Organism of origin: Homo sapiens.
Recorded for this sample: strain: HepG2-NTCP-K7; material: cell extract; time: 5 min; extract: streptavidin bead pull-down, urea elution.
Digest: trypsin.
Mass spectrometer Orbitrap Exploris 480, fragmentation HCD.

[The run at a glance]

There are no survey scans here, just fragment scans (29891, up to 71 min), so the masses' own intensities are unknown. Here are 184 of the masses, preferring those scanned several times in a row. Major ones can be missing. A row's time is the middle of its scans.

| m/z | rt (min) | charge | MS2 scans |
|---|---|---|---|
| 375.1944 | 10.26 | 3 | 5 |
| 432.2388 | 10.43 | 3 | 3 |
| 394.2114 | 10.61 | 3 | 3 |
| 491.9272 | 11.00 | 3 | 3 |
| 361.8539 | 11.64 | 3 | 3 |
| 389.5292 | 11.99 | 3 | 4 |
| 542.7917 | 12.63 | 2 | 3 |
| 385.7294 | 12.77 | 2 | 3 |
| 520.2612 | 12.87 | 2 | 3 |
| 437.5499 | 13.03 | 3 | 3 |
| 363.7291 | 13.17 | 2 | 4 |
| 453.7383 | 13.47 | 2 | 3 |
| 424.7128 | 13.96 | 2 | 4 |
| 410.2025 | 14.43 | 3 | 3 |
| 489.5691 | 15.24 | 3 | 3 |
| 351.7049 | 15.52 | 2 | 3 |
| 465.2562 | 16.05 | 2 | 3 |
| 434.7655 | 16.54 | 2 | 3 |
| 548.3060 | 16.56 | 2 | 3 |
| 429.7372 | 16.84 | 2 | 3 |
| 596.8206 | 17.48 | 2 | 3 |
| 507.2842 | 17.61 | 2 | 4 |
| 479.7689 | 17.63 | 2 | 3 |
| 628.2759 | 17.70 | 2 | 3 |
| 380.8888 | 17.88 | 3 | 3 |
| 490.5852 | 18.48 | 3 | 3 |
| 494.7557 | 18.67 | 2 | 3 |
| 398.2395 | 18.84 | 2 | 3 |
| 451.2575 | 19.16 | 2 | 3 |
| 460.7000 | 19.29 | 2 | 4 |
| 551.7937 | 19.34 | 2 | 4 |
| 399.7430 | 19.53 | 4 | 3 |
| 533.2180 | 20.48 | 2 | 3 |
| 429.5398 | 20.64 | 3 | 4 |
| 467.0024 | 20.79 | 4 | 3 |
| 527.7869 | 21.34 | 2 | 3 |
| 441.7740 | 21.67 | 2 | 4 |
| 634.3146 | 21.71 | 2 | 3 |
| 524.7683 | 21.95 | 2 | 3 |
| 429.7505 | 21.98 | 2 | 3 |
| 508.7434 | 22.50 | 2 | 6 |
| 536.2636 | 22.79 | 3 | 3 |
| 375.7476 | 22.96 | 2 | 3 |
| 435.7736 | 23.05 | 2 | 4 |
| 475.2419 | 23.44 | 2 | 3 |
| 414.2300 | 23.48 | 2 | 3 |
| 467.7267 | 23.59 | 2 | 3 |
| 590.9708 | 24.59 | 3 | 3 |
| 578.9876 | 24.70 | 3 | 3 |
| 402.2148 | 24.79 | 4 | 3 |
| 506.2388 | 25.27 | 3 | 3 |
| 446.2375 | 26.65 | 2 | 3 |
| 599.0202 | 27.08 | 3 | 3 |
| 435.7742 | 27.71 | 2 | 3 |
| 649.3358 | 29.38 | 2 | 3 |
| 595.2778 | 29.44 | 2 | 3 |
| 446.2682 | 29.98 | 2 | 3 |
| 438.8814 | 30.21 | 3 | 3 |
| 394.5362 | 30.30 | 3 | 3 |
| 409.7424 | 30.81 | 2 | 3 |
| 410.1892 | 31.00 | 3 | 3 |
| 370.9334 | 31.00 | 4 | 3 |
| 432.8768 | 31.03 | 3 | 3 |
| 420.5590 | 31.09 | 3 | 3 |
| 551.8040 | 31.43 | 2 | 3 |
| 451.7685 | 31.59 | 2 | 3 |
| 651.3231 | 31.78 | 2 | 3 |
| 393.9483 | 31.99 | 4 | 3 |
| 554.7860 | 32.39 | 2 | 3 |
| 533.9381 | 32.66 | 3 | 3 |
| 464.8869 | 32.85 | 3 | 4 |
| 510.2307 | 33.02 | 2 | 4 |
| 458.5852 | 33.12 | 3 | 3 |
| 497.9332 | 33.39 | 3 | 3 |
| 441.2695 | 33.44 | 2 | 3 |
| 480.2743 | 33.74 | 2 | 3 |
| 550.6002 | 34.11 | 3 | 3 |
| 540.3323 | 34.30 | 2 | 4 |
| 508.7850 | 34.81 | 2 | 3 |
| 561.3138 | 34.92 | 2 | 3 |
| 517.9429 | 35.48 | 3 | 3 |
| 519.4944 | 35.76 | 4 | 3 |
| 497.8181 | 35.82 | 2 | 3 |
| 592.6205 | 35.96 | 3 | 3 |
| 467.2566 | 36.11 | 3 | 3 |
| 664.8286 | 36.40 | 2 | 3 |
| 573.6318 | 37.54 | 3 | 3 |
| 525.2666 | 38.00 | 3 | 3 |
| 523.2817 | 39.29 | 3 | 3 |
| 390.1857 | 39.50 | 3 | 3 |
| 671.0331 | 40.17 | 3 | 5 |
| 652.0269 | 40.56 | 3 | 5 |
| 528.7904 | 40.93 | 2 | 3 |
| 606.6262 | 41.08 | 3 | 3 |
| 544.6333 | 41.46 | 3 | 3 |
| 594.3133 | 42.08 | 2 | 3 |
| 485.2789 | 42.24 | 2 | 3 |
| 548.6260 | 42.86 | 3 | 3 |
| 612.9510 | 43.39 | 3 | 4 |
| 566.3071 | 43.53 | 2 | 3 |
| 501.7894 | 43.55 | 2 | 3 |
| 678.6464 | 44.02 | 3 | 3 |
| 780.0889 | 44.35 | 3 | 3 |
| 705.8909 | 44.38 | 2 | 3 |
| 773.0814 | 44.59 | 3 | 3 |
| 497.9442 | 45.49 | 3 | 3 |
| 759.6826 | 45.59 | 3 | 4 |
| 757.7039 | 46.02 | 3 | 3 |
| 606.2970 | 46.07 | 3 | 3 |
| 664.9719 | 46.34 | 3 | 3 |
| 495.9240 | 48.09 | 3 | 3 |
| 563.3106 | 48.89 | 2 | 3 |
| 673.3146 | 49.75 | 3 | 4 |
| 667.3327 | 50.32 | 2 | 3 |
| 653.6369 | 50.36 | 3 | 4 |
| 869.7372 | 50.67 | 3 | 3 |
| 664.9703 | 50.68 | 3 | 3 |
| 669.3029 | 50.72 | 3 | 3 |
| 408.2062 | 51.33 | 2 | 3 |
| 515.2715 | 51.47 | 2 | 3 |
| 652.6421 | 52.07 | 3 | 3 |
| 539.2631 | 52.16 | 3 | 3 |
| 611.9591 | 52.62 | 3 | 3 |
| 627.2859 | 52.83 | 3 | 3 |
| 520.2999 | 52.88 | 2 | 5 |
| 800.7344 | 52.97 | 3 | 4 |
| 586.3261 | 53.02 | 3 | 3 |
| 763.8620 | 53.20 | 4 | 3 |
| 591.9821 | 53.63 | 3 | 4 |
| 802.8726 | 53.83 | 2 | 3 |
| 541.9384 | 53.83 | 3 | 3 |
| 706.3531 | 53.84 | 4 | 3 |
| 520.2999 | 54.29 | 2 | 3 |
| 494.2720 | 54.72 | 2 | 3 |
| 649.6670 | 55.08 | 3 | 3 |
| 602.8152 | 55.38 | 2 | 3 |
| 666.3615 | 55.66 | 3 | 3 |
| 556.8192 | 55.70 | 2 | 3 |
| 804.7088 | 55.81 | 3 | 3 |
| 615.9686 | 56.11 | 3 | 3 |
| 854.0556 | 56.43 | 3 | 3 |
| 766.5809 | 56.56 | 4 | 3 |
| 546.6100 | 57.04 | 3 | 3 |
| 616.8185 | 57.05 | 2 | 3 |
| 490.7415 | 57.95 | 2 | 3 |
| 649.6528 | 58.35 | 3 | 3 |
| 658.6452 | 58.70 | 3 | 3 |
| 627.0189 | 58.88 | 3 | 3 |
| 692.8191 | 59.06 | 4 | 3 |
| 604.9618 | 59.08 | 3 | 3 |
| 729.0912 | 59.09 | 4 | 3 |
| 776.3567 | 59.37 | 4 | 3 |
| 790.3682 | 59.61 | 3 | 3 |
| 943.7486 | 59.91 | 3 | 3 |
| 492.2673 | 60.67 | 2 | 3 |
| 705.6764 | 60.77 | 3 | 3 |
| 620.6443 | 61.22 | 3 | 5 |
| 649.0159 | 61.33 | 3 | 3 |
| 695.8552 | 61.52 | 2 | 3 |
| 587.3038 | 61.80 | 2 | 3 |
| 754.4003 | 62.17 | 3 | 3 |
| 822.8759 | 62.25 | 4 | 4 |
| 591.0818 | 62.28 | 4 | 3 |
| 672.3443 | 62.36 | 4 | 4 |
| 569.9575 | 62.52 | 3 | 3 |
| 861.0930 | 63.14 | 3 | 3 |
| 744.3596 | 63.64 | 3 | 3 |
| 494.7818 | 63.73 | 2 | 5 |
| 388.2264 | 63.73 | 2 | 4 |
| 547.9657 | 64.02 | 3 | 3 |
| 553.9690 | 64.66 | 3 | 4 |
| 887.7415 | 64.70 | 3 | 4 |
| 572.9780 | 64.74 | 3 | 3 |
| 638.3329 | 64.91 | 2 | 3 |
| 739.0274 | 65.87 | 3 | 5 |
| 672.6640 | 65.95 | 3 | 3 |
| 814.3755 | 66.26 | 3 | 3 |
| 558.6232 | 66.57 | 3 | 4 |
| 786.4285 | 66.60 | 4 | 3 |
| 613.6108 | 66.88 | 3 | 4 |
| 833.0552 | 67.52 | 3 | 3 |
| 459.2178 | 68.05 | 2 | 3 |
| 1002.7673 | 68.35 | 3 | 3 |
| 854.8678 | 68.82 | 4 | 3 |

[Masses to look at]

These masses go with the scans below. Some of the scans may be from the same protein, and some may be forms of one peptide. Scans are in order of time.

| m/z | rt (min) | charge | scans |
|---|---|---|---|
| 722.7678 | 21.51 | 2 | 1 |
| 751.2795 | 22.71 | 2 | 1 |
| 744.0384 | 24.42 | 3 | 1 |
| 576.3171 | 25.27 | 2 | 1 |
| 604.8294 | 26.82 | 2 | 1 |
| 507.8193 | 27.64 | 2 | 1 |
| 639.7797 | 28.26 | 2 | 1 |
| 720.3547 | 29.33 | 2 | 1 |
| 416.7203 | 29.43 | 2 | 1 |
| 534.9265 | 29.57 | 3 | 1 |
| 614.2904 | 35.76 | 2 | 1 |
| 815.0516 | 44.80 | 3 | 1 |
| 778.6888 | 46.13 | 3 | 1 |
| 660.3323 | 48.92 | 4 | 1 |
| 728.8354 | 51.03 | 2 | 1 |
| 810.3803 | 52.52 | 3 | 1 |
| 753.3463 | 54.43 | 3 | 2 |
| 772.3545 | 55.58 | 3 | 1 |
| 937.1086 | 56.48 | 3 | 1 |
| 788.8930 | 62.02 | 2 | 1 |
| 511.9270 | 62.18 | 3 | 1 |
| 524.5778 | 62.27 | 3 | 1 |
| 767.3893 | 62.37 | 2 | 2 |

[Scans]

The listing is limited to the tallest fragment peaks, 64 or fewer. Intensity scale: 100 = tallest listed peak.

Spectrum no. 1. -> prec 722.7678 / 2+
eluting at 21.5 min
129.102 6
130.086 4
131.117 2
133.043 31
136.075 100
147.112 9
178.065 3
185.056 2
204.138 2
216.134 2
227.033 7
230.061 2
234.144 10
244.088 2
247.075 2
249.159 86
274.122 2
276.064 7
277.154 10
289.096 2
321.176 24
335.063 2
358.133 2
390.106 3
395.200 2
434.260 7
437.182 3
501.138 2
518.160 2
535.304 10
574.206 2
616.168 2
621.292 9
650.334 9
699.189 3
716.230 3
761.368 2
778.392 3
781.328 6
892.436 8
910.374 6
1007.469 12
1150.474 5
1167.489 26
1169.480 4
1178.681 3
First choice: MDC[Carbamidomethyl]QEC[Carbamidomethyl]PEGYR [confident, 98%]
Protein: Filamin-A (FLNA, P21333)
Annotated peaks: y3 = 395.200, y5 = 621.292, y6 = 781.328, y7 = 910.374, b2 = 247.075, imm(C(cam)) = 133.043, imm(Y) = 136.075
Likely also present: YIC[Carbamidomethyl]DNQDTISSK [z=2] - y1 = 147.112, y2 = 234.144, b2 = 277.154, y3 = 321.176, y4 = 434.260, b3 = 437.182, y5 = 535.304, y6 = 650.334, y7 = 778.392, y8 = 892.436, y9 = 1007.469, y10 = 1167.489

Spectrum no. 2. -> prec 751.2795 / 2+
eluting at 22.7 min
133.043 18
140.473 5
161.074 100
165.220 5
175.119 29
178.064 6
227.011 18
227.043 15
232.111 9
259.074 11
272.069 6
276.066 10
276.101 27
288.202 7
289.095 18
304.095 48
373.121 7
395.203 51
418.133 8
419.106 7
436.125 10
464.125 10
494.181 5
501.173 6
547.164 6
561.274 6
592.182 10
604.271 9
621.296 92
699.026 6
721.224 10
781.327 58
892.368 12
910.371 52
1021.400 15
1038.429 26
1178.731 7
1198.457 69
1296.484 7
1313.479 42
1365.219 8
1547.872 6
Relative to scan 1, this peptide measures about 57.02 Da heavier. Shared peaks include scan 1's y3, y5, y6 and y7. Shifted by that mass: that scan's b2 to 304.095.
First choice: [Carbamidomethyl]-MDC[Carbamidomethyl]QEC[Carbamidomethyl]PEGYR [probable, 90%]
Protein: Filamin-A (FLNA, P21333)
Annotated peaks: y1 = 175.119, y3 = 395.203, y5 = 621.296, y6 = 781.327, y7 = 910.371, y8 = 1038.429, y9 = 1198.457, y10 = 1313.479, b2 = 304.095, b3 = 464.125, b4 = 592.182, b5 = 721.224, y5-NH3 = 604.271, y8-NH3 = 1021.400, a1 = 161.074, a2 = 276.101, internal DC[Carbamidomethyl] = 276.066, internal C[Carbamidomethyl]Q = 289.095, imm(C(cam)) = 133.043

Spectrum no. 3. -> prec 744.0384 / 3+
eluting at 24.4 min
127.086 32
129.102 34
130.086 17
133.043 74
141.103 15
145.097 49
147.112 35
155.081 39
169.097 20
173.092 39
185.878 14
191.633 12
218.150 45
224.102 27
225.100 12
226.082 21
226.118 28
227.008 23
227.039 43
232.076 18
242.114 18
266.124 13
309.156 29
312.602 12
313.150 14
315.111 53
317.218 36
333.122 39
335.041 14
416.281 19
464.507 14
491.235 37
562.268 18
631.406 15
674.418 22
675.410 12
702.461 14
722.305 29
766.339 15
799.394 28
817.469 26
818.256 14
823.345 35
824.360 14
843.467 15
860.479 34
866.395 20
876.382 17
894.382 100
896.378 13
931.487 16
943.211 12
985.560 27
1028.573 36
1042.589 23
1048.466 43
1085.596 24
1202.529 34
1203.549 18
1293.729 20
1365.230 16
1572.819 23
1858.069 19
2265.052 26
First choice: ATC[Carbamidomethyl]APQHGAPGPGPADASK[Carbamyl]VVAK [probable, 90%]
Protein: Filamin-A (FLNA, P21333)
Annotated peaks: y1 = 147.112, y2 = 218.150, y3 = 317.218, y4 = 416.281, y6 = 674.418, y8 = 860.479, y10 = 1028.573, y11 = 1085.596, b2 = 173.092, b3 = 333.122, b7 = 766.339, b8 = 823.345, b9 = 894.382, b11 = 1048.466, b13 = 1202.529, y1-H2O = 129.102, y1-NH3 = 130.086, y8-NH3 = 843.467, b2-H2O = 155.081, b3-H2O = 315.111, b9-H2O = 876.382, a2 = 145.097, a9 = 866.395, internal AP-CO = 141.103, internal AP = 169.097, internal PQ = 226.118, internal C[Carbamidomethyl]A = 232.076, internal QH = 266.124, internal PGPG = 309.156, internal PQHGA = 491.235, imm(C(cam)) = 133.043

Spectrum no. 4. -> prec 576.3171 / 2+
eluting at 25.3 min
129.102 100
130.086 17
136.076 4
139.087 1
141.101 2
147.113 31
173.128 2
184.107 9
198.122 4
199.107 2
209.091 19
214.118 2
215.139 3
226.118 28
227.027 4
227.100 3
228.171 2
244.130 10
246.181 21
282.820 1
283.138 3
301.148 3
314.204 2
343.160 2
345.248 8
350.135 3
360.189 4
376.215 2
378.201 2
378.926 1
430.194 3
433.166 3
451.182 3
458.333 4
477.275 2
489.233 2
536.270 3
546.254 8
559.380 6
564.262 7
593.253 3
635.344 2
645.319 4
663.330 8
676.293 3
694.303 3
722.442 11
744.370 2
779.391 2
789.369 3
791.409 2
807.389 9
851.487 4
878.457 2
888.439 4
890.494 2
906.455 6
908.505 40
First choice: DKGEYTLVVK [confident, 99%]
Protein: Filamin-A (FLNA, P21333)
Annotated peaks: y1 = 147.113, y2 = 246.181, y3 = 345.248, y4 = 458.333, y5 = 559.380, y6 = 722.442, y7 = 851.487, y8 = 908.505, b2 = 244.130, b3 = 301.148, b4 = 430.194, b5 = 593.253, b6 = 694.303, b7 = 807.389, b8 = 906.455, y1-H2O = 129.102, y1-NH3 = 130.086, y2-H2O = 228.171, y8-H2O = 890.494, b2-H2O = 226.118, b2-NH3 = 227.100, b3-H2O = 283.138, b6-H2O = 676.293, b7-H2O = 789.369, b8-H2O = 888.439, a7 = 779.391, a8 = 878.457, internal TL = 215.139, internal TLV = 314.204, internal GEY = 350.135, internal YTL-H2O = 360.189, internal YTL = 378.201, internal GEYT = 451.182, imm(Y) = 136.076

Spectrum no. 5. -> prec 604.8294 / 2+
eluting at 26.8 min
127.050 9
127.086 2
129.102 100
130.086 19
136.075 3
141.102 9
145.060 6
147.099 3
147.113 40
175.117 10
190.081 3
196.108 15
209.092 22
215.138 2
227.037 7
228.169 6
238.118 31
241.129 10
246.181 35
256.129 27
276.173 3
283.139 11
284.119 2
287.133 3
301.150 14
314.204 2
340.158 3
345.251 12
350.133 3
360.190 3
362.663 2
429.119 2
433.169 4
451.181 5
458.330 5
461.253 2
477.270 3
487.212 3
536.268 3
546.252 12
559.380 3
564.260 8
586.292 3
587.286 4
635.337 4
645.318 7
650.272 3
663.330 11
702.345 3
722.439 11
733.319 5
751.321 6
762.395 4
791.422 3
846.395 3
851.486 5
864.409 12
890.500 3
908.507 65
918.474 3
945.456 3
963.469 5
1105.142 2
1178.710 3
Relative to scan 4, this peptide measures about 57.02 Da heavier. Shared peaks include that scan's y1, y2, y3, y4, y5, y6, y7 and y8. Shifted by that mass: that scan's b2 to 301.150, b4 to 487.212, b5 to 650.272, b6 to 751.321, b7 to 864.409.
First choice: [Carbamidomethyl]-DKGEYTLVVK [possible, 50%] / DK[Carbamidomethyl]GEYTLVVK [unlikely, 20%]
Positional isomers that this scan does not fully resolve.
Protein: Filamin-A (FLNA, P21333), if the peptide is right
Annotated peaks (first sequence): y1 = 147.113, y2 = 246.181, y3 = 345.251, y4 = 458.330, y5 = 559.380, y6 = 722.439, y7 = 851.486, y8 = 908.507, b2 = 301.150, b4 = 487.212, b5 = 650.272, b6 = 751.321, b7 = 864.409, b8 = 963.469, y1-H2O = 129.102, y1-NH3 = 130.086, y2-H2O = 228.169, y8-H2O = 890.500, b2-H2O = 283.139, b2-NH3 = 284.119, b3-H2O = 340.158, b6-H2O = 733.319, b7-H2O = 846.395, b8-H2O = 945.456, a1 = 145.060, internal TL = 215.138, internal GEY = 350.133, internal GEYT = 451.181, internal YTLV = 477.270, imm(Y) = 136.075

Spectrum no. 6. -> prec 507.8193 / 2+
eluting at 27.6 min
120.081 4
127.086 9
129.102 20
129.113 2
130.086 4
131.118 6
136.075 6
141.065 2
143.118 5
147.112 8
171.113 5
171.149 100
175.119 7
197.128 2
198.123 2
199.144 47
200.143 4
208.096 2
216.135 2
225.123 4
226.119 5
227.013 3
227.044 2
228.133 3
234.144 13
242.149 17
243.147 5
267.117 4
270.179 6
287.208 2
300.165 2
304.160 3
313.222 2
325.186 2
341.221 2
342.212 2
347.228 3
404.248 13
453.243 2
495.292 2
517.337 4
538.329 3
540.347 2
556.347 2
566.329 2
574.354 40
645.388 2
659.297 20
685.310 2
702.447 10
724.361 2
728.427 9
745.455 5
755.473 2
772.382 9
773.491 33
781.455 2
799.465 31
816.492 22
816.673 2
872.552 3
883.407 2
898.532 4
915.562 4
First choice: VVAK[Carbamyl]GLGLSK [probable, 90%]
Protein: Filamin-A (FLNA, P21333)
Annotated peaks: y1 = 147.112, y2 = 234.144, y3 = 347.228, y4 = 404.248, y5 = 517.337, y6 = 574.354, y7 = 745.455, y8 = 816.492, y9 = 915.562, b2 = 199.144, b3 = 270.179, y1-H2O = 129.102, y1-NH3 = 130.086, y2-H2O = 216.135, y6-H2O = 556.347, y7-NH3 = 728.427, y8-NH3 = 799.465, y9-NH3 = 898.532, a2 = 171.149, internal VA-CO = 143.118, internal VA = 171.113, internal GLG = 228.133, internal AK[Carbamyl] = 243.147, internal AK[Carbamyl]G = 300.165, internal VAK[Carbamyl] = 342.212

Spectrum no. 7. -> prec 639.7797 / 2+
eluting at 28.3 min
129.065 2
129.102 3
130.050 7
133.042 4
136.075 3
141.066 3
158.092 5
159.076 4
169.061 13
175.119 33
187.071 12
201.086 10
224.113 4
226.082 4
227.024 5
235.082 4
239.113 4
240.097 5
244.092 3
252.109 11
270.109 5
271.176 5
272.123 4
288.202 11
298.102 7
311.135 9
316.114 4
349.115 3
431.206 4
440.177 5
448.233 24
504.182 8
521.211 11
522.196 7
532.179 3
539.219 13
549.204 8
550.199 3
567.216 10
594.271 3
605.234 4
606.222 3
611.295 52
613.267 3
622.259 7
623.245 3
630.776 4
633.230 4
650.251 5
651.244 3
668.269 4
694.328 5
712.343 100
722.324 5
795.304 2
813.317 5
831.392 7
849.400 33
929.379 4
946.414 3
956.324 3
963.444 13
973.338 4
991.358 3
First choice: EGENHTYC[Carbamidomethyl]IR [confident, 99%]
Protein: Filamin-A (FLNA, P21333)
Annotated peaks: y1 = 175.119, y2 = 288.202, y3 = 448.233, y4 = 611.295, y5 = 712.343, y6 = 849.400, y7 = 963.444, b2 = 187.071, b3 = 316.114, b5 = 567.216, b6 = 668.269, b8 = 991.358, y1-NH3 = 158.092, y2-NH3 = 271.176, y3-NH3 = 431.206, y4-NH3 = 594.271, y5-H2O = 694.328, y6-H2O = 831.392, y7-NH3 = 946.414, b2-H2O = 169.061, b3-H2O = 298.102, b5-H2O = 549.204, b6-H2O = 650.251, b7-H2O = 813.317, b8-H2O = 973.338, a2 = 159.076, a5 = 539.219, p-H2O 2+ = 630.776, internal NH-CO = 224.113, internal EN-H2O = 226.082, internal HT = 239.113, internal EN = 244.092, internal NH = 252.109, imm(C(cam)) = 133.042, imm(Y) = 136.075

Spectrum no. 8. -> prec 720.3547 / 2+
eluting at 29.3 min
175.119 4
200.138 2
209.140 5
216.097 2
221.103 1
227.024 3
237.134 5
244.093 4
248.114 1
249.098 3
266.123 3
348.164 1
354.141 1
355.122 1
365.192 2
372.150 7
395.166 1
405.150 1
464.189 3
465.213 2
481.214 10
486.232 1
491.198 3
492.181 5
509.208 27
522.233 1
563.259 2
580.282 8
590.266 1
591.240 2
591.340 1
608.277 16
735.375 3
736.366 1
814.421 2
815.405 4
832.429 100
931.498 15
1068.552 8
First choice: NEQHVPGSPFTAR [confident, 99%]
Protein: Filamin-A (FLNA, P21333)
Annotated peaks: y1 = 175.119, y7 = 735.375, y8 = 832.429, y9 = 931.498, y10 = 1068.552, b2 = 244.093, b3 = 372.150, b4 = 509.208, b5 = 608.277, y8-H2O = 814.421, y8-NH3 = 815.405, b3-H2O = 354.141, b3-NH3 = 355.122, b4-H2O = 491.198, b4-NH3 = 492.181, b5-H2O = 590.266, b9-NH3 2+ = 465.213, a2 = 216.097, a4 = 481.214, a5 = 580.282, internal HV-CO = 209.140, internal HV = 237.134, internal QH = 266.123, internal QHV = 365.192, internal EQH = 395.166, internal PGSPF = 486.232

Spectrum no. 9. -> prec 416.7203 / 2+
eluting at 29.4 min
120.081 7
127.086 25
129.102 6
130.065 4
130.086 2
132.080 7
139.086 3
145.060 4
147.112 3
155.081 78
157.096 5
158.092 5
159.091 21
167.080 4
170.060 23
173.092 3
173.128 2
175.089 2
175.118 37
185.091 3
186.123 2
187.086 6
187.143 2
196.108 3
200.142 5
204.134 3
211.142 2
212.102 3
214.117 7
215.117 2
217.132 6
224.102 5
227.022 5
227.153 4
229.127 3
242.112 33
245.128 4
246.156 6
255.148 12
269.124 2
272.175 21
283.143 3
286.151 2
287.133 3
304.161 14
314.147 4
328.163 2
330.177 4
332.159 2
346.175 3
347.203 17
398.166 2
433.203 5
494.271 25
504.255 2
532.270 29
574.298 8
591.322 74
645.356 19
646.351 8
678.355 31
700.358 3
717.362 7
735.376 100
First choice: PGSPFTAR [confident, 99%]
Protein: Filamin-A (FLNA, P21333)
Annotated peaks: y1 = 175.118, y2 = 246.156, y3 = 347.203, y4 = 494.271, y5 = 591.322, y6 = 678.355, y7 = 735.376, b2 = 155.081, b3 = 242.112, y1-NH3 = 158.092, y2-NH3 = 229.127, y3-NH3 = 330.177, y5-NH3 = 574.298, y7-H2O = 717.362, b3-H2O = 224.102, a2 = 127.086, a3 = 214.117, internal GS = 145.060, internal SP-CO = 157.096, internal SP-H2O = 167.080, internal TA = 173.092, internal SP = 185.091, internal PF-CO = 217.132, internal PF = 245.128, internal SPF-H2O = 314.147, internal PFT-H2O = 328.163, internal SPF = 332.159, internal PFT = 346.175, imm(F) = 120.081

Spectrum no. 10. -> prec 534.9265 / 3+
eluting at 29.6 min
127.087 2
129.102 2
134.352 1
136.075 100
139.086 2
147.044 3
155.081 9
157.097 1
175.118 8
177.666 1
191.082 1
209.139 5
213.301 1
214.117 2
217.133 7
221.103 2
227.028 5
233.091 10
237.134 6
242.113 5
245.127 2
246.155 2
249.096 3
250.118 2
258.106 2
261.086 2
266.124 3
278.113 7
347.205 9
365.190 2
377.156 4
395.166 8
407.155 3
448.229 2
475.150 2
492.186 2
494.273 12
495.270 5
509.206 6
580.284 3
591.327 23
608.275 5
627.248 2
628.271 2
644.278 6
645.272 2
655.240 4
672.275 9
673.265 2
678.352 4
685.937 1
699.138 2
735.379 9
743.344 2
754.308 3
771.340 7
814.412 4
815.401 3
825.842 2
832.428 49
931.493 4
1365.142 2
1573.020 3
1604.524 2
Compared with scan 8, this peptide measures about 163.06 Da heavier. The peaks in common include scan 8's y1, y7, y8 and y9. Moved by the same mass: that scan's b2 to 407.155 (b3 here), b4 to 672.275 (b5 here), b5 to 771.340 (b6 here).
First choice: YNEQHVPGSPFTAR [confident, 99%]
Protein: Filamin-A (FLNA, P21333)
Annotated peaks: y1 = 175.118, y2 = 246.155, y3 = 347.205, y4 = 494.273, y5 = 591.327, y6 = 678.352, y7 = 735.379, y8 = 832.428, y9 = 931.493, b2 = 278.113, b3 = 407.155, b5 = 672.275, b6 = 771.340, y8-H2O = 814.412, y8-NH3 = 815.401, b2-NH3 = 261.086, b5-NH3 = 655.240, b6-NH3 = 754.308, a2 = 250.118, a5 = 644.278, a6 = 743.344, internal PG-CO = 127.087, internal PG = 155.081, internal HV-CO = 209.139, internal PF-CO = 217.133, internal HV = 237.134, internal PGS = 242.113, internal PF = 245.127, internal EQ = 258.106, internal QH = 266.124, internal QHV = 365.190, internal EQH-H2O = 377.156, internal EQH = 395.166, internal NEQH = 509.206, imm(Y) = 136.075

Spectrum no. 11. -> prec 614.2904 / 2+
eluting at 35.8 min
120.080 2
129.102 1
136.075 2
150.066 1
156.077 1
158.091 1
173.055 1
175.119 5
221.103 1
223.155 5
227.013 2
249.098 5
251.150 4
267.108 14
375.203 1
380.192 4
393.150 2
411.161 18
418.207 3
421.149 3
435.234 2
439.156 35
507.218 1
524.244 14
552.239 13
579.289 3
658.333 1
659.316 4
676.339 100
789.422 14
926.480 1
First choice: GDEHIPGSPYR [confident, 99%]
Protein: Filamin-A (FLNA, P21333)
Annotated peaks: y1 = 175.119, y3 = 435.234, y5 = 579.289, y6 = 676.339, y7 = 789.422, y8 = 926.480, b2 = 173.055, b4 = 439.156, b5 = 552.239, y1-NH3 = 158.091, y3-NH3 = 418.207, y6-H2O = 658.333, y6-NH3 = 659.316, b4-H2O = 421.149, a4 = 411.161, a5 = 524.244, internal HI-CO = 223.155, internal EH-H2O = 249.098, internal HI = 251.150, internal EH = 267.108, internal EHI = 380.192, imm(Y) = 136.075

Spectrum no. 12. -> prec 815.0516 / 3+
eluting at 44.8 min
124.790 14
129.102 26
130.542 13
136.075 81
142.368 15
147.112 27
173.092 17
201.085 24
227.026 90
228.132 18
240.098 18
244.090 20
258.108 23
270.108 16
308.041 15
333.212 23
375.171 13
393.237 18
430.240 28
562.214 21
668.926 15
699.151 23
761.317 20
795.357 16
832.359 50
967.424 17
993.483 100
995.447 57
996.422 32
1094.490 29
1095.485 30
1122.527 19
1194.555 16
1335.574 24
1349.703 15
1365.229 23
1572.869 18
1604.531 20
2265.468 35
First choice: [Carbamidomethyl]-KDGSC[Carbamidomethyl]GVAYVVQEPGDYEVSVK [unlikely, 30%]
Protein: Filamin-A (FLNA, P21333), if the peptide is right
Annotated peaks: y1 = 147.112, y3 = 333.212, y9 = 993.483, y10 = 1122.527, b7 = 761.317, b8 = 832.359, b10 = 1094.490, y1-H2O = 129.102, internal GVA = 228.132, internal PGD = 270.108, internal PGDYE = 562.214, imm(Y) = 136.075, b10 13C = 1095.485

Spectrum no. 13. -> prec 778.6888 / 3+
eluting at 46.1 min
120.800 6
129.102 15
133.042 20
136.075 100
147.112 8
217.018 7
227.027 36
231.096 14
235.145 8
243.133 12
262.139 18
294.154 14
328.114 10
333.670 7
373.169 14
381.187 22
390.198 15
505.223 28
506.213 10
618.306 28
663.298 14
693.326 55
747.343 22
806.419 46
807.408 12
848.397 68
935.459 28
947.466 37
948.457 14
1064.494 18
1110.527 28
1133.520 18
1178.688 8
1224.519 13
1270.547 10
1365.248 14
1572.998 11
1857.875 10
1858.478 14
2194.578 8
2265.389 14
First choice: [Carbamidomethyl]-VHSPSGALEEC[Carbamidomethyl]YVTEIDQDK [possible, 45%] / VH[Carbamidomethyl]SPSGALEEC[Carbamidomethyl]YVTEIDQDK [unlikely, 25%]
Positional isomers that this scan does not fully resolve.
Protein: Filamin-A (FLNA, P21333), if the peptide is right
Annotated peaks (first sequence): y1 = 147.112, y2 = 262.139, y3 = 390.198, y4 = 505.223, y5 = 618.306, y6 = 747.343, y7 = 848.397, y8 = 947.466, y9 = 1110.527, y10 = 1270.547, b2 = 294.154, b3 = 381.187, b7 = 693.326, b8 = 806.419, b9 = 935.459, b10 = 1064.494, b11 = 1224.519, y3-NH3 = 373.169, a1 = 129.102, internal TE = 231.096, internal LE = 243.133, imm(C(cam)) = 133.042, imm(Y) = 136.075

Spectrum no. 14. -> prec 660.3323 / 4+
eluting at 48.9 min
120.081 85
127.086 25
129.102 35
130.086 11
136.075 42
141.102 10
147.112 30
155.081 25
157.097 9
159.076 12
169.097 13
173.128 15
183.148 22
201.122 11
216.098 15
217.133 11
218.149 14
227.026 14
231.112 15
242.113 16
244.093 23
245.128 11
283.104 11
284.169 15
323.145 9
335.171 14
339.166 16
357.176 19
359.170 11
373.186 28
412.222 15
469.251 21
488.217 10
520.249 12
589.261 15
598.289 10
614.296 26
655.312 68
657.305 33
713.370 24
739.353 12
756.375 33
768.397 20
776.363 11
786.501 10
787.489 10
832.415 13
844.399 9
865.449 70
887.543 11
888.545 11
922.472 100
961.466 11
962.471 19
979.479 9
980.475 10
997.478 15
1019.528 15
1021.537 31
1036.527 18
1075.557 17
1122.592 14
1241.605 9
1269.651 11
First choice: YK[Carbamyl]GQHVPGSPFQFTVGPLGEGGAHK [possible, 50%] / [Carbamyl]-YKGQHVPGSPFQFTVGPLGEGGAHK [possible, 40%]
Positional isomers that this scan does not fully resolve.
Protein: Filamin-A (FLNA, P21333)
Annotated peaks (first sequence): y1 = 147.112, y2 = 284.169, y5 = 469.251, y6 = 598.289, y7 = 655.312, y8 = 768.397, y9 = 865.449, y10 = 922.472, y11 = 1021.537, y12 = 1122.592, y13 = 1269.651, b2 = 335.171, b4 = 520.249, b5 = 657.305, b6 = 756.375, b9 = 997.478, b11 = 1241.605, y1-H2O = 129.102, y1-NH3 = 130.086, b6-NH3 = 739.353, b9-H2O = 979.479, internal PG-CO = 127.086, internal PG = 155.081, internal VG = 157.097, internal TV-CO = 173.128, internal TV = 201.122, internal PF-CO = 217.133, internal PGS = 242.113, internal GEG = 244.093, internal PF = 245.128, internal GQH = 323.145, internal PGSP = 339.166, internal LGEG = 357.176, internal PFQ = 373.186, imm(F) = 120.081, imm(Y) = 136.075, b9-H2O 13C = 980.475

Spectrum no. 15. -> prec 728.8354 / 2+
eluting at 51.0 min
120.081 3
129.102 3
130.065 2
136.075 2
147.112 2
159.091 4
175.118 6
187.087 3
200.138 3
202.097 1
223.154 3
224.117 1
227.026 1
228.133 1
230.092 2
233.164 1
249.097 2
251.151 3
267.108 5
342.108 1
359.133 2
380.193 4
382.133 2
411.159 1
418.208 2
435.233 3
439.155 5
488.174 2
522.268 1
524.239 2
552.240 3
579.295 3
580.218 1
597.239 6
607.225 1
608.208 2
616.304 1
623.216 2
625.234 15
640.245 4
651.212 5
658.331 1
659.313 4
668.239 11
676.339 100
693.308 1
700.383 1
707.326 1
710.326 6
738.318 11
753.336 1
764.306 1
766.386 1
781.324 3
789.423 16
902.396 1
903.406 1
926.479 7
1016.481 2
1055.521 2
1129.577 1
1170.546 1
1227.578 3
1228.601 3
Relative to scan 11, this peptide measures about 229.09 Da heavier. The peaks in common include scan 11's y1, y3, y6, y7 and y8. Shifted by that mass: scan 11's b4 to 668.239 (b5 here), b5 to 781.324 (b6 here).
First choice: [Carbamyl]-WGDEHIPGSPYR [probable, 90%]
Protein: Filamin-A (FLNA, P21333)
Annotated peaks: y1 = 175.118, y3 = 435.233, y4 = 522.268, y6 = 676.339, y7 = 789.423, y8 = 926.479, y9 = 1055.521, y10 = 1170.546, y11 = 1227.578, b1 = 230.092, b5 = 668.239, b6 = 781.324, y3-NH3 = 418.208, y6-H2O = 658.331, y6-NH3 = 659.313, a1 = 202.097, a5 = 640.245, internal HI-CO = 223.154, internal EH-H2O = 249.097, internal HI = 251.151, internal EH = 267.108, internal EHI = 380.193, internal DEH = 382.133, internal GDEH = 439.155, imm(Y) = 136.075, imm(W) = 159.091

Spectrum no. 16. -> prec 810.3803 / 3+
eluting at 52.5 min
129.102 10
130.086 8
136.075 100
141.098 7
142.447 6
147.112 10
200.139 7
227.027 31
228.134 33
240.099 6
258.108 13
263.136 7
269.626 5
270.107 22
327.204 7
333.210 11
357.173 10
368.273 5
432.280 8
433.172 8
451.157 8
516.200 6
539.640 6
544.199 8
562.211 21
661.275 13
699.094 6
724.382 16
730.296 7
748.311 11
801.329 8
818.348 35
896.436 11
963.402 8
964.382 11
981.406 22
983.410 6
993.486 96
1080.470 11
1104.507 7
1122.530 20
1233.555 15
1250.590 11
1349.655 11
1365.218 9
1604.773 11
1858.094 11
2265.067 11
First choice: [Carbamyl]-KDGSC[Carbamidomethyl]GVAYVVQEPGDYEVSVK [likely, 75%] / K[Carbamyl]DGSC[Carbamidomethyl]GVAYVVQEPGDYEVSVK [unlikely, 15%]
Positional isomers that this scan does not fully resolve.
Protein: Filamin-A (FLNA, P21333)
Annotated peaks (first sequence): y1 = 147.112, y3 = 333.210, y4 = 432.280, y6 = 724.382, y8 = 896.436, y9 = 993.486, y10 = 1122.530, y11 = 1250.590, y12 = 1349.655, b8 = 818.348, b9 = 981.406, b10 = 1080.470, y1-H2O = 129.102, y1-NH3 = 130.086, y10-H2O = 1104.507, y11-NH3 = 1233.555, b2-NH3 = 270.107, b8-NH3 = 801.329, b9-H2O = 963.402, b9-NH3 = 964.382, internal VQ-CO = 200.139, internal VQ = 228.134, internal QE-H2O = 240.099, internal QE = 258.108, internal YV = 263.136, internal VVQ = 327.204, internal PGDY = 433.172, internal PGDYE = 562.211, imm(Y) = 136.075

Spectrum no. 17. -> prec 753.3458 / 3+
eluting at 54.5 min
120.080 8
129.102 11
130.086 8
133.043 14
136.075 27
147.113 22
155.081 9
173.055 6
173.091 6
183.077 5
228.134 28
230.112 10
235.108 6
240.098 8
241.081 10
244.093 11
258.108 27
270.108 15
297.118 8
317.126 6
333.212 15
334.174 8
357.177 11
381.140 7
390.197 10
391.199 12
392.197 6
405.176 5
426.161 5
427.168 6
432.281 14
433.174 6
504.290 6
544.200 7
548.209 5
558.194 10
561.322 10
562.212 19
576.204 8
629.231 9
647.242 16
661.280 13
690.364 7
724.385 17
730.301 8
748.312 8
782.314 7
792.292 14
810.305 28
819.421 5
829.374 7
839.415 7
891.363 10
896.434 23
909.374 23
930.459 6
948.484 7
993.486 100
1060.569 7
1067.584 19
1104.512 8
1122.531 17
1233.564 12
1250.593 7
First choice: DGSC[Carbamidomethyl]GVAYVVQEPGDYEVSVK [confident, 99%]
Protein: Filamin-A (FLNA, P21333)
Annotated peaks: y1 = 147.113, y3 = 333.212, y4 = 432.281, y5 = 561.322, y6 = 724.385, y7 = 839.415, y8 = 896.434, y9 = 993.486, y10 = 1122.531, y11 = 1250.593, b2 = 173.055, b6 = 576.204, b7 = 647.242, b8 = 810.305, b9 = 909.374, y1-H2O = 129.102, y1-NH3 = 130.086, y10-H2O = 1104.512, y11-NH3 = 1233.564, b6-H2O = 558.194, b7-H2O = 629.231, b8-H2O = 792.292, b9-H2O = 891.363, a6 = 548.209, a8 = 782.314, internal PG = 155.081, internal VQ = 228.134, internal QE-CO = 230.112, internal AY = 235.108, internal QE-H2O = 240.098, internal QE = 258.108, internal PGD = 270.108, internal C[Carbamidomethyl]GV = 317.126, internal VAY = 334.174, internal VQE = 357.177, internal GVAY = 391.199, internal PGDYE = 562.212, internal PGDYEV = 661.280, imm(C(cam)) = 133.043, imm(Y) = 136.075

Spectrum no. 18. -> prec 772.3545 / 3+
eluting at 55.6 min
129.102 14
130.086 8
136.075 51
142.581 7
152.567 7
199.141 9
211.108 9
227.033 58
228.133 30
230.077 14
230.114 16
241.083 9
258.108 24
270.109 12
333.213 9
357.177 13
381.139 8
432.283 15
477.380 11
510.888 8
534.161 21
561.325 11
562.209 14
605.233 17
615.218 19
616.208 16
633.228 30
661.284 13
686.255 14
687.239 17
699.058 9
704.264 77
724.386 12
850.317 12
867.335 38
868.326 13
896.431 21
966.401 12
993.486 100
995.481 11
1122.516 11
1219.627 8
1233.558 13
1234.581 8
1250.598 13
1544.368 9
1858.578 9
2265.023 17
Relative to scan 17, the neutral mass is about 57.03 Da heavier. Shared peaks include that scan's y3, y4, y5, y6, y8, y9, y10 and y11. Moved by the same mass: scan 17's b2 to 230.077, b6 to 633.228, b7 to 704.264, b8 to 867.335, b9 to 966.401.
First choice: [Carbamidomethyl]-DGSC[Carbamidomethyl]GVAYVVQEPGDYEVSVK [likely, 65%]
Protein: Filamin-A (FLNA, P21333), if the peptide is right
Annotated peaks: y3 = 333.213, y4 = 432.283, y5 = 561.325, y6 = 724.386, y8 = 896.431, y9 = 993.486, y10 = 1122.516, y11 = 1250.598, b2 = 230.077, b5 = 534.161, b6 = 633.228, b7 = 704.264, b8 = 867.335, b9 = 966.401, y1-H2O = 129.102, y1-NH3 = 130.086, y11-NH3 = 1233.558, b6-H2O = 615.218, b7-H2O = 686.255, a6 = 605.233, internal VQ = 228.133, internal QE-CO = 230.114, internal QE = 258.108, internal PGD = 270.109, internal VQE = 357.177, internal PGDYE = 562.209, internal PGDYEV = 661.284, imm(Y) = 136.075

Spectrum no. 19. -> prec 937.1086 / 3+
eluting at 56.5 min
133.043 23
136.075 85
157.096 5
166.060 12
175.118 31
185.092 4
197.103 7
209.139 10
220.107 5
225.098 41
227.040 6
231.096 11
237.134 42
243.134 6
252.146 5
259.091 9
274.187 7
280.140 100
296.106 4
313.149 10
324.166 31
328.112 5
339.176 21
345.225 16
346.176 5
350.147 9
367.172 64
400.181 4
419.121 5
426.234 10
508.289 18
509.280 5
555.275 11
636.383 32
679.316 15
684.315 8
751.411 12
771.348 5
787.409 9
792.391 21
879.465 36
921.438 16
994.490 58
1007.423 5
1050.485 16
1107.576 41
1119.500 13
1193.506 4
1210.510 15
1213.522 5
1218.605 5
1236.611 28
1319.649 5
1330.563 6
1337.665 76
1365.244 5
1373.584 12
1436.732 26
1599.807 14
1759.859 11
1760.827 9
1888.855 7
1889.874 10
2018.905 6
First choice: [Carbamyl]-VHSPSGALEEC[Carbamidomethyl]YVTEIDQDKYAVR [likely, 65%]
Protein: Filamin-A (FLNA, P21333), if the peptide is right
Annotated peaks: y1 = 175.118, y2 = 274.187, y3 = 345.225, y4 = 508.289, y5 = 636.383, y6 = 751.411, y7 = 879.465, y8 = 994.490, y9 = 1107.576, y10 = 1236.611, y11 = 1337.665, y12 = 1436.732, y13 = 1599.807, y15 = 1888.855, b2 = 280.140, b3 = 367.172, b7 = 679.316, b8 = 792.391, b9 = 921.438, b10 = 1050.485, b11 = 1210.510, b12 = 1373.584, y10-H2O = 1218.605, y11-H2O = 1319.649, a2 = 252.146, a3 = 339.176, internal SP-CO = 157.096, internal SP = 185.092, internal HS-CO = 197.103, internal HS = 225.098, internal TE = 231.096, internal LE = 243.134, internal EE = 259.091, internal PSGA = 313.149, internal EEC[Carbamidomethyl] = 419.121, internal PSGAL = 426.234, internal PSGALE = 555.275, imm(C(cam)) = 133.043, imm(Y) = 136.075, y15 13C = 1889.874

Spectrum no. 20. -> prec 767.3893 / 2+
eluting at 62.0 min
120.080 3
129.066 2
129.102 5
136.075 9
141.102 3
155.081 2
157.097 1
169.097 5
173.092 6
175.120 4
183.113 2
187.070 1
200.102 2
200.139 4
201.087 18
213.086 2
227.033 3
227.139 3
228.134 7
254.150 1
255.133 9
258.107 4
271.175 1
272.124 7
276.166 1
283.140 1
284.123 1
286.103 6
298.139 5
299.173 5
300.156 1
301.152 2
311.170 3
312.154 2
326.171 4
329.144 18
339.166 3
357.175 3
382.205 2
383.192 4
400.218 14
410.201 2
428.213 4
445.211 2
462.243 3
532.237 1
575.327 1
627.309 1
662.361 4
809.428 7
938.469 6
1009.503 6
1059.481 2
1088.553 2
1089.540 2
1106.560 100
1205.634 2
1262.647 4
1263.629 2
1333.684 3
First choice: AEAGVPAEFSIWTR [confident, 99%]
Protein: Filamin-A (FLNA, P21333)
Annotated peaks: y1 = 175.120, y2 = 276.166, y3 = 462.243, y4 = 575.327, y5 = 662.361, y6 = 809.428, y7 = 938.469, y8 = 1009.503, y9 = 1106.560, y10 = 1205.634, y11 = 1262.647, y12 = 1333.684, b2 = 201.087, b3 = 272.124, b4 = 329.144, b5 = 428.213, y9-H2O = 1088.553, y9-NH3 = 1089.540, b5-H2O = 410.201, a2 = 173.092, a4 = 301.152, a5 = 400.218, internal AG = 129.066, internal GV-CO = 129.102, internal PA-CO = 141.102, internal GV = 157.097, internal PA = 169.097, internal AGV = 228.134, internal GVP = 254.150, internal EAG = 258.107, internal PAE = 298.139, internal EAGV = 357.175, internal PAEFS = 532.237, imm(F) = 120.080

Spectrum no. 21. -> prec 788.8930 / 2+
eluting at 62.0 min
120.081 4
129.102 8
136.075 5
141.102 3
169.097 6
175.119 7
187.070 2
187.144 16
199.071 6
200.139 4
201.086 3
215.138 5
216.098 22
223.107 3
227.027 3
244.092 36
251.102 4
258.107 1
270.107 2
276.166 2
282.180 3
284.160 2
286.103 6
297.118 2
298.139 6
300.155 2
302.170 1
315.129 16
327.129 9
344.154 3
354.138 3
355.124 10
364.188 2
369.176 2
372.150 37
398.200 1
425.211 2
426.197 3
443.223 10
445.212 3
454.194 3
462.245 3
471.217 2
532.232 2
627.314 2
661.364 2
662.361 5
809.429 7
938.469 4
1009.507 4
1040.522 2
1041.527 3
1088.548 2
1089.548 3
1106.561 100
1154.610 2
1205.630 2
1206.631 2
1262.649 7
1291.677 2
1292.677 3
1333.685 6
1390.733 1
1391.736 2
Against scan 20, this peptide measures about 43.01 Da heavier. Shared peaks include that scan's y5, y6, y7, y8, y9, y10, y11 and y12. Shifted by that mass: that scan's b2 to 244.092, b3 to 315.129, b4 to 372.150, b5 to 471.217.
First choice: [Carbamyl]-AEAGVPAEFSIWTR [likely, 80%]
Protein: Filamin-A (FLNA, P21333), if the peptide is right
Annotated peaks: y1 = 175.119, y2 = 276.166, y3 = 462.245, y5 = 662.361, y6 = 809.429, y7 = 938.469, y8 = 1009.507, y9 = 1106.561, y10 = 1205.630, y11 = 1262.649, y12 = 1333.685, b2 = 244.092, b3 = 315.129, b4 = 372.150, b5 = 471.217, y9-H2O = 1088.548, b3-H2O = 297.118, b4-H2O = 354.138, a2 = 216.098, a4 = 344.154, a5 = 443.223, internal PA-CO = 141.102, internal PA = 169.097, internal EA = 201.086, internal EAG = 258.107, internal PAE = 298.139, imm(F) = 120.081, y10 13C = 1206.631

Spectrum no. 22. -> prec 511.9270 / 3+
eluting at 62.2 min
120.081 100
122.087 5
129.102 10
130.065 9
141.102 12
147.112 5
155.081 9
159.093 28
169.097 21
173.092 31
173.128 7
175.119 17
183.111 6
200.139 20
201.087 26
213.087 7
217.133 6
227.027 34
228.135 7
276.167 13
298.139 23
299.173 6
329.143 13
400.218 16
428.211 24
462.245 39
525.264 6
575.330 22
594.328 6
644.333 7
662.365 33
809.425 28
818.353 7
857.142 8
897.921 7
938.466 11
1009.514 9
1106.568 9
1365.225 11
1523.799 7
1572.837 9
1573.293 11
The same neutral mass as scan 20, in a different charge state and at about the same time. The peaks in common include that scan's y2, y3, y4, y5, y6, y7, y8 and y9.
First choice: AEAGVPAEFSIWTR [confident, 99%]
Protein: Filamin-A (FLNA, P21333)
Annotated peaks: y1 = 175.119, y2 = 276.167, y3 = 462.245, y4 = 575.330, y5 = 662.365, y6 = 809.425, y7 = 938.466, y8 = 1009.514, y9 = 1106.568, b2 = 201.087, b4 = 329.143, b5 = 428.211, b6 = 525.264, a2 = 173.092, a5 = 400.218, internal PA-CO = 141.102, internal PA = 169.097, internal AGV = 228.135, internal PAE = 298.139, imm(F) = 120.081, imm(W) = 159.093

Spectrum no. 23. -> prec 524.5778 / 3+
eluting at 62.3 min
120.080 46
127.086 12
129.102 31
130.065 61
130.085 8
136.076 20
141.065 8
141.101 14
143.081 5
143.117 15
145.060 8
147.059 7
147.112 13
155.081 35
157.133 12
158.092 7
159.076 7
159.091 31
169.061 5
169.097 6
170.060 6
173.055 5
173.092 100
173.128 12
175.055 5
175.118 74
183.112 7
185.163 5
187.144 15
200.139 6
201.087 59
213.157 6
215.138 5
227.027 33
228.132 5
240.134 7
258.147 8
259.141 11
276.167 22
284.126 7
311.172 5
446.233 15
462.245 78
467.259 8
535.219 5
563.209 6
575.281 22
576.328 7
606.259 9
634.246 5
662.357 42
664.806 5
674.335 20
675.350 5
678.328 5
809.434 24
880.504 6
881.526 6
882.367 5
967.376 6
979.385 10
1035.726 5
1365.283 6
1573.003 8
Compared with scan 20, the neutral mass is about 37.95 Da heavier. Recurring here: scan 20's y1, y2, y3, y5 and y6.
First choice: AEAGVPAEFSIWTR plus a calcium ion in place of two protons (+37.947 Da), site not determined [probable, 90%]
Protein: Filamin-A (FLNA, P21333)
Annotated peaks: y1 = 175.118, y2 = 276.167, y3 = 462.245, y5 = 662.357, y6 = 809.434, b6 = 563.209, b7 = 634.246, y1-NH3 = 158.092, y2-NH3 = 259.141, b10-H2O = 979.385, a6 = 535.219, internal AGV = 228.132, imm(F) = 120.080, imm(W) = 159.091

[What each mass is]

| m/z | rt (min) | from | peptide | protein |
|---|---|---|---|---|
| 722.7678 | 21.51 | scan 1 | MDC[Carbamidomethyl]QEC[Carbamidomethyl]PEGYR | FLNA |
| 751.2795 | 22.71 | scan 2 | [Carbamidomethyl]-MDC[Carbamidomethyl]QEC[Carbamidomethyl]PEGYR | FLNA |
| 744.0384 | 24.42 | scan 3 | ATC[Carbamidomethyl]APQHGAPGPGPADASK[Carbamyl]VVAK | FLNA |
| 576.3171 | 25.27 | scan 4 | DKGEYTLVVK | FLNA |
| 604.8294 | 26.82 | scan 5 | [Carbamidomethyl]-DKGEYTLVVK (uncertain) | FLNA, if the peptide is right |
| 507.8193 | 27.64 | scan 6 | VVAK[Carbamyl]GLGLSK | FLNA |
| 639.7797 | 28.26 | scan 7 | EGENHTYC[Carbamidomethyl]IR | FLNA |
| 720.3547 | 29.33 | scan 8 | NEQHVPGSPFTAR | FLNA |
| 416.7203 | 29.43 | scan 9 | PGSPFTAR | FLNA |
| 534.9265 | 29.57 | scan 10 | YNEQHVPGSPFTAR | FLNA |
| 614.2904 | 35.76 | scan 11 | GDEHIPGSPYR | FLNA |
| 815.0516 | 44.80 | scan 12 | [Carbamidomethyl]-KDGSC[Carbamidomethyl]GVAYVVQEPGDYEVSVK (only a guess) | FLNA, if the peptide is right |
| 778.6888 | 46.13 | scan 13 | [Carbamidomethyl]-VHSPSGALEEC[Carbamidomethyl]YVTEIDQDK (only a guess) | FLNA, if the peptide is right |
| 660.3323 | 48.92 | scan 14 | YK[Carbamyl]GQHVPGSPFQFTVGPLGEGGAHK (site uncertain) | FLNA |
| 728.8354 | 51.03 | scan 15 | [Carbamyl]-WGDEHIPGSPYR | FLNA |
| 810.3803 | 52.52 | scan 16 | [Carbamyl]-KDGSC[Carbamidomethyl]GVAYVVQEPGDYEVSVK (site uncertain) | FLNA |
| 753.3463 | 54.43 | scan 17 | DGSC[Carbamidomethyl]GVAYVVQEPGDYEVSVK | FLNA |
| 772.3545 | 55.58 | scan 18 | [Carbamidomethyl]-DGSC[Carbamidomethyl]GVAYVVQEPGDYEVSVK (uncertain) | FLNA, if the peptide is right |
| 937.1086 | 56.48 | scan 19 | [Carbamyl]-VHSPSGALEEC[Carbamidomethyl]YVTEIDQDKYAVR (uncertain) | FLNA, if the peptide is right |
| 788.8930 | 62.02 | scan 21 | [Carbamyl]-AEAGVPAEFSIWTR (uncertain) | FLNA, if the peptide is right |
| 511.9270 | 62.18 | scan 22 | AEAGVPAEFSIWTR | FLNA |
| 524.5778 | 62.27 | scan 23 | AEAGVPAEFSIWTR + a calcium ion in place of two protons (+37.947 Da) (site open) | FLNA |
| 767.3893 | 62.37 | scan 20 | AEAGVPAEFSIWTR | FLNA |

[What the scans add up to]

- Scans 1, 2, 3, 4, 6, 7, 8, 9, 10, 11, 14, 15, 16, 17, 20, 22 and 23: 14 peptides of Filamin-A (FLNA, P21333). These scans cover residues 1938-1951, 2192-2201, 2216-2240, 2251-2264, 2289-2310, 2474-2484, 2541-2569 and 2622-2643 of its 2647 residues. Scans 5, 12, 13, 18, 19 and 21 may belong here too.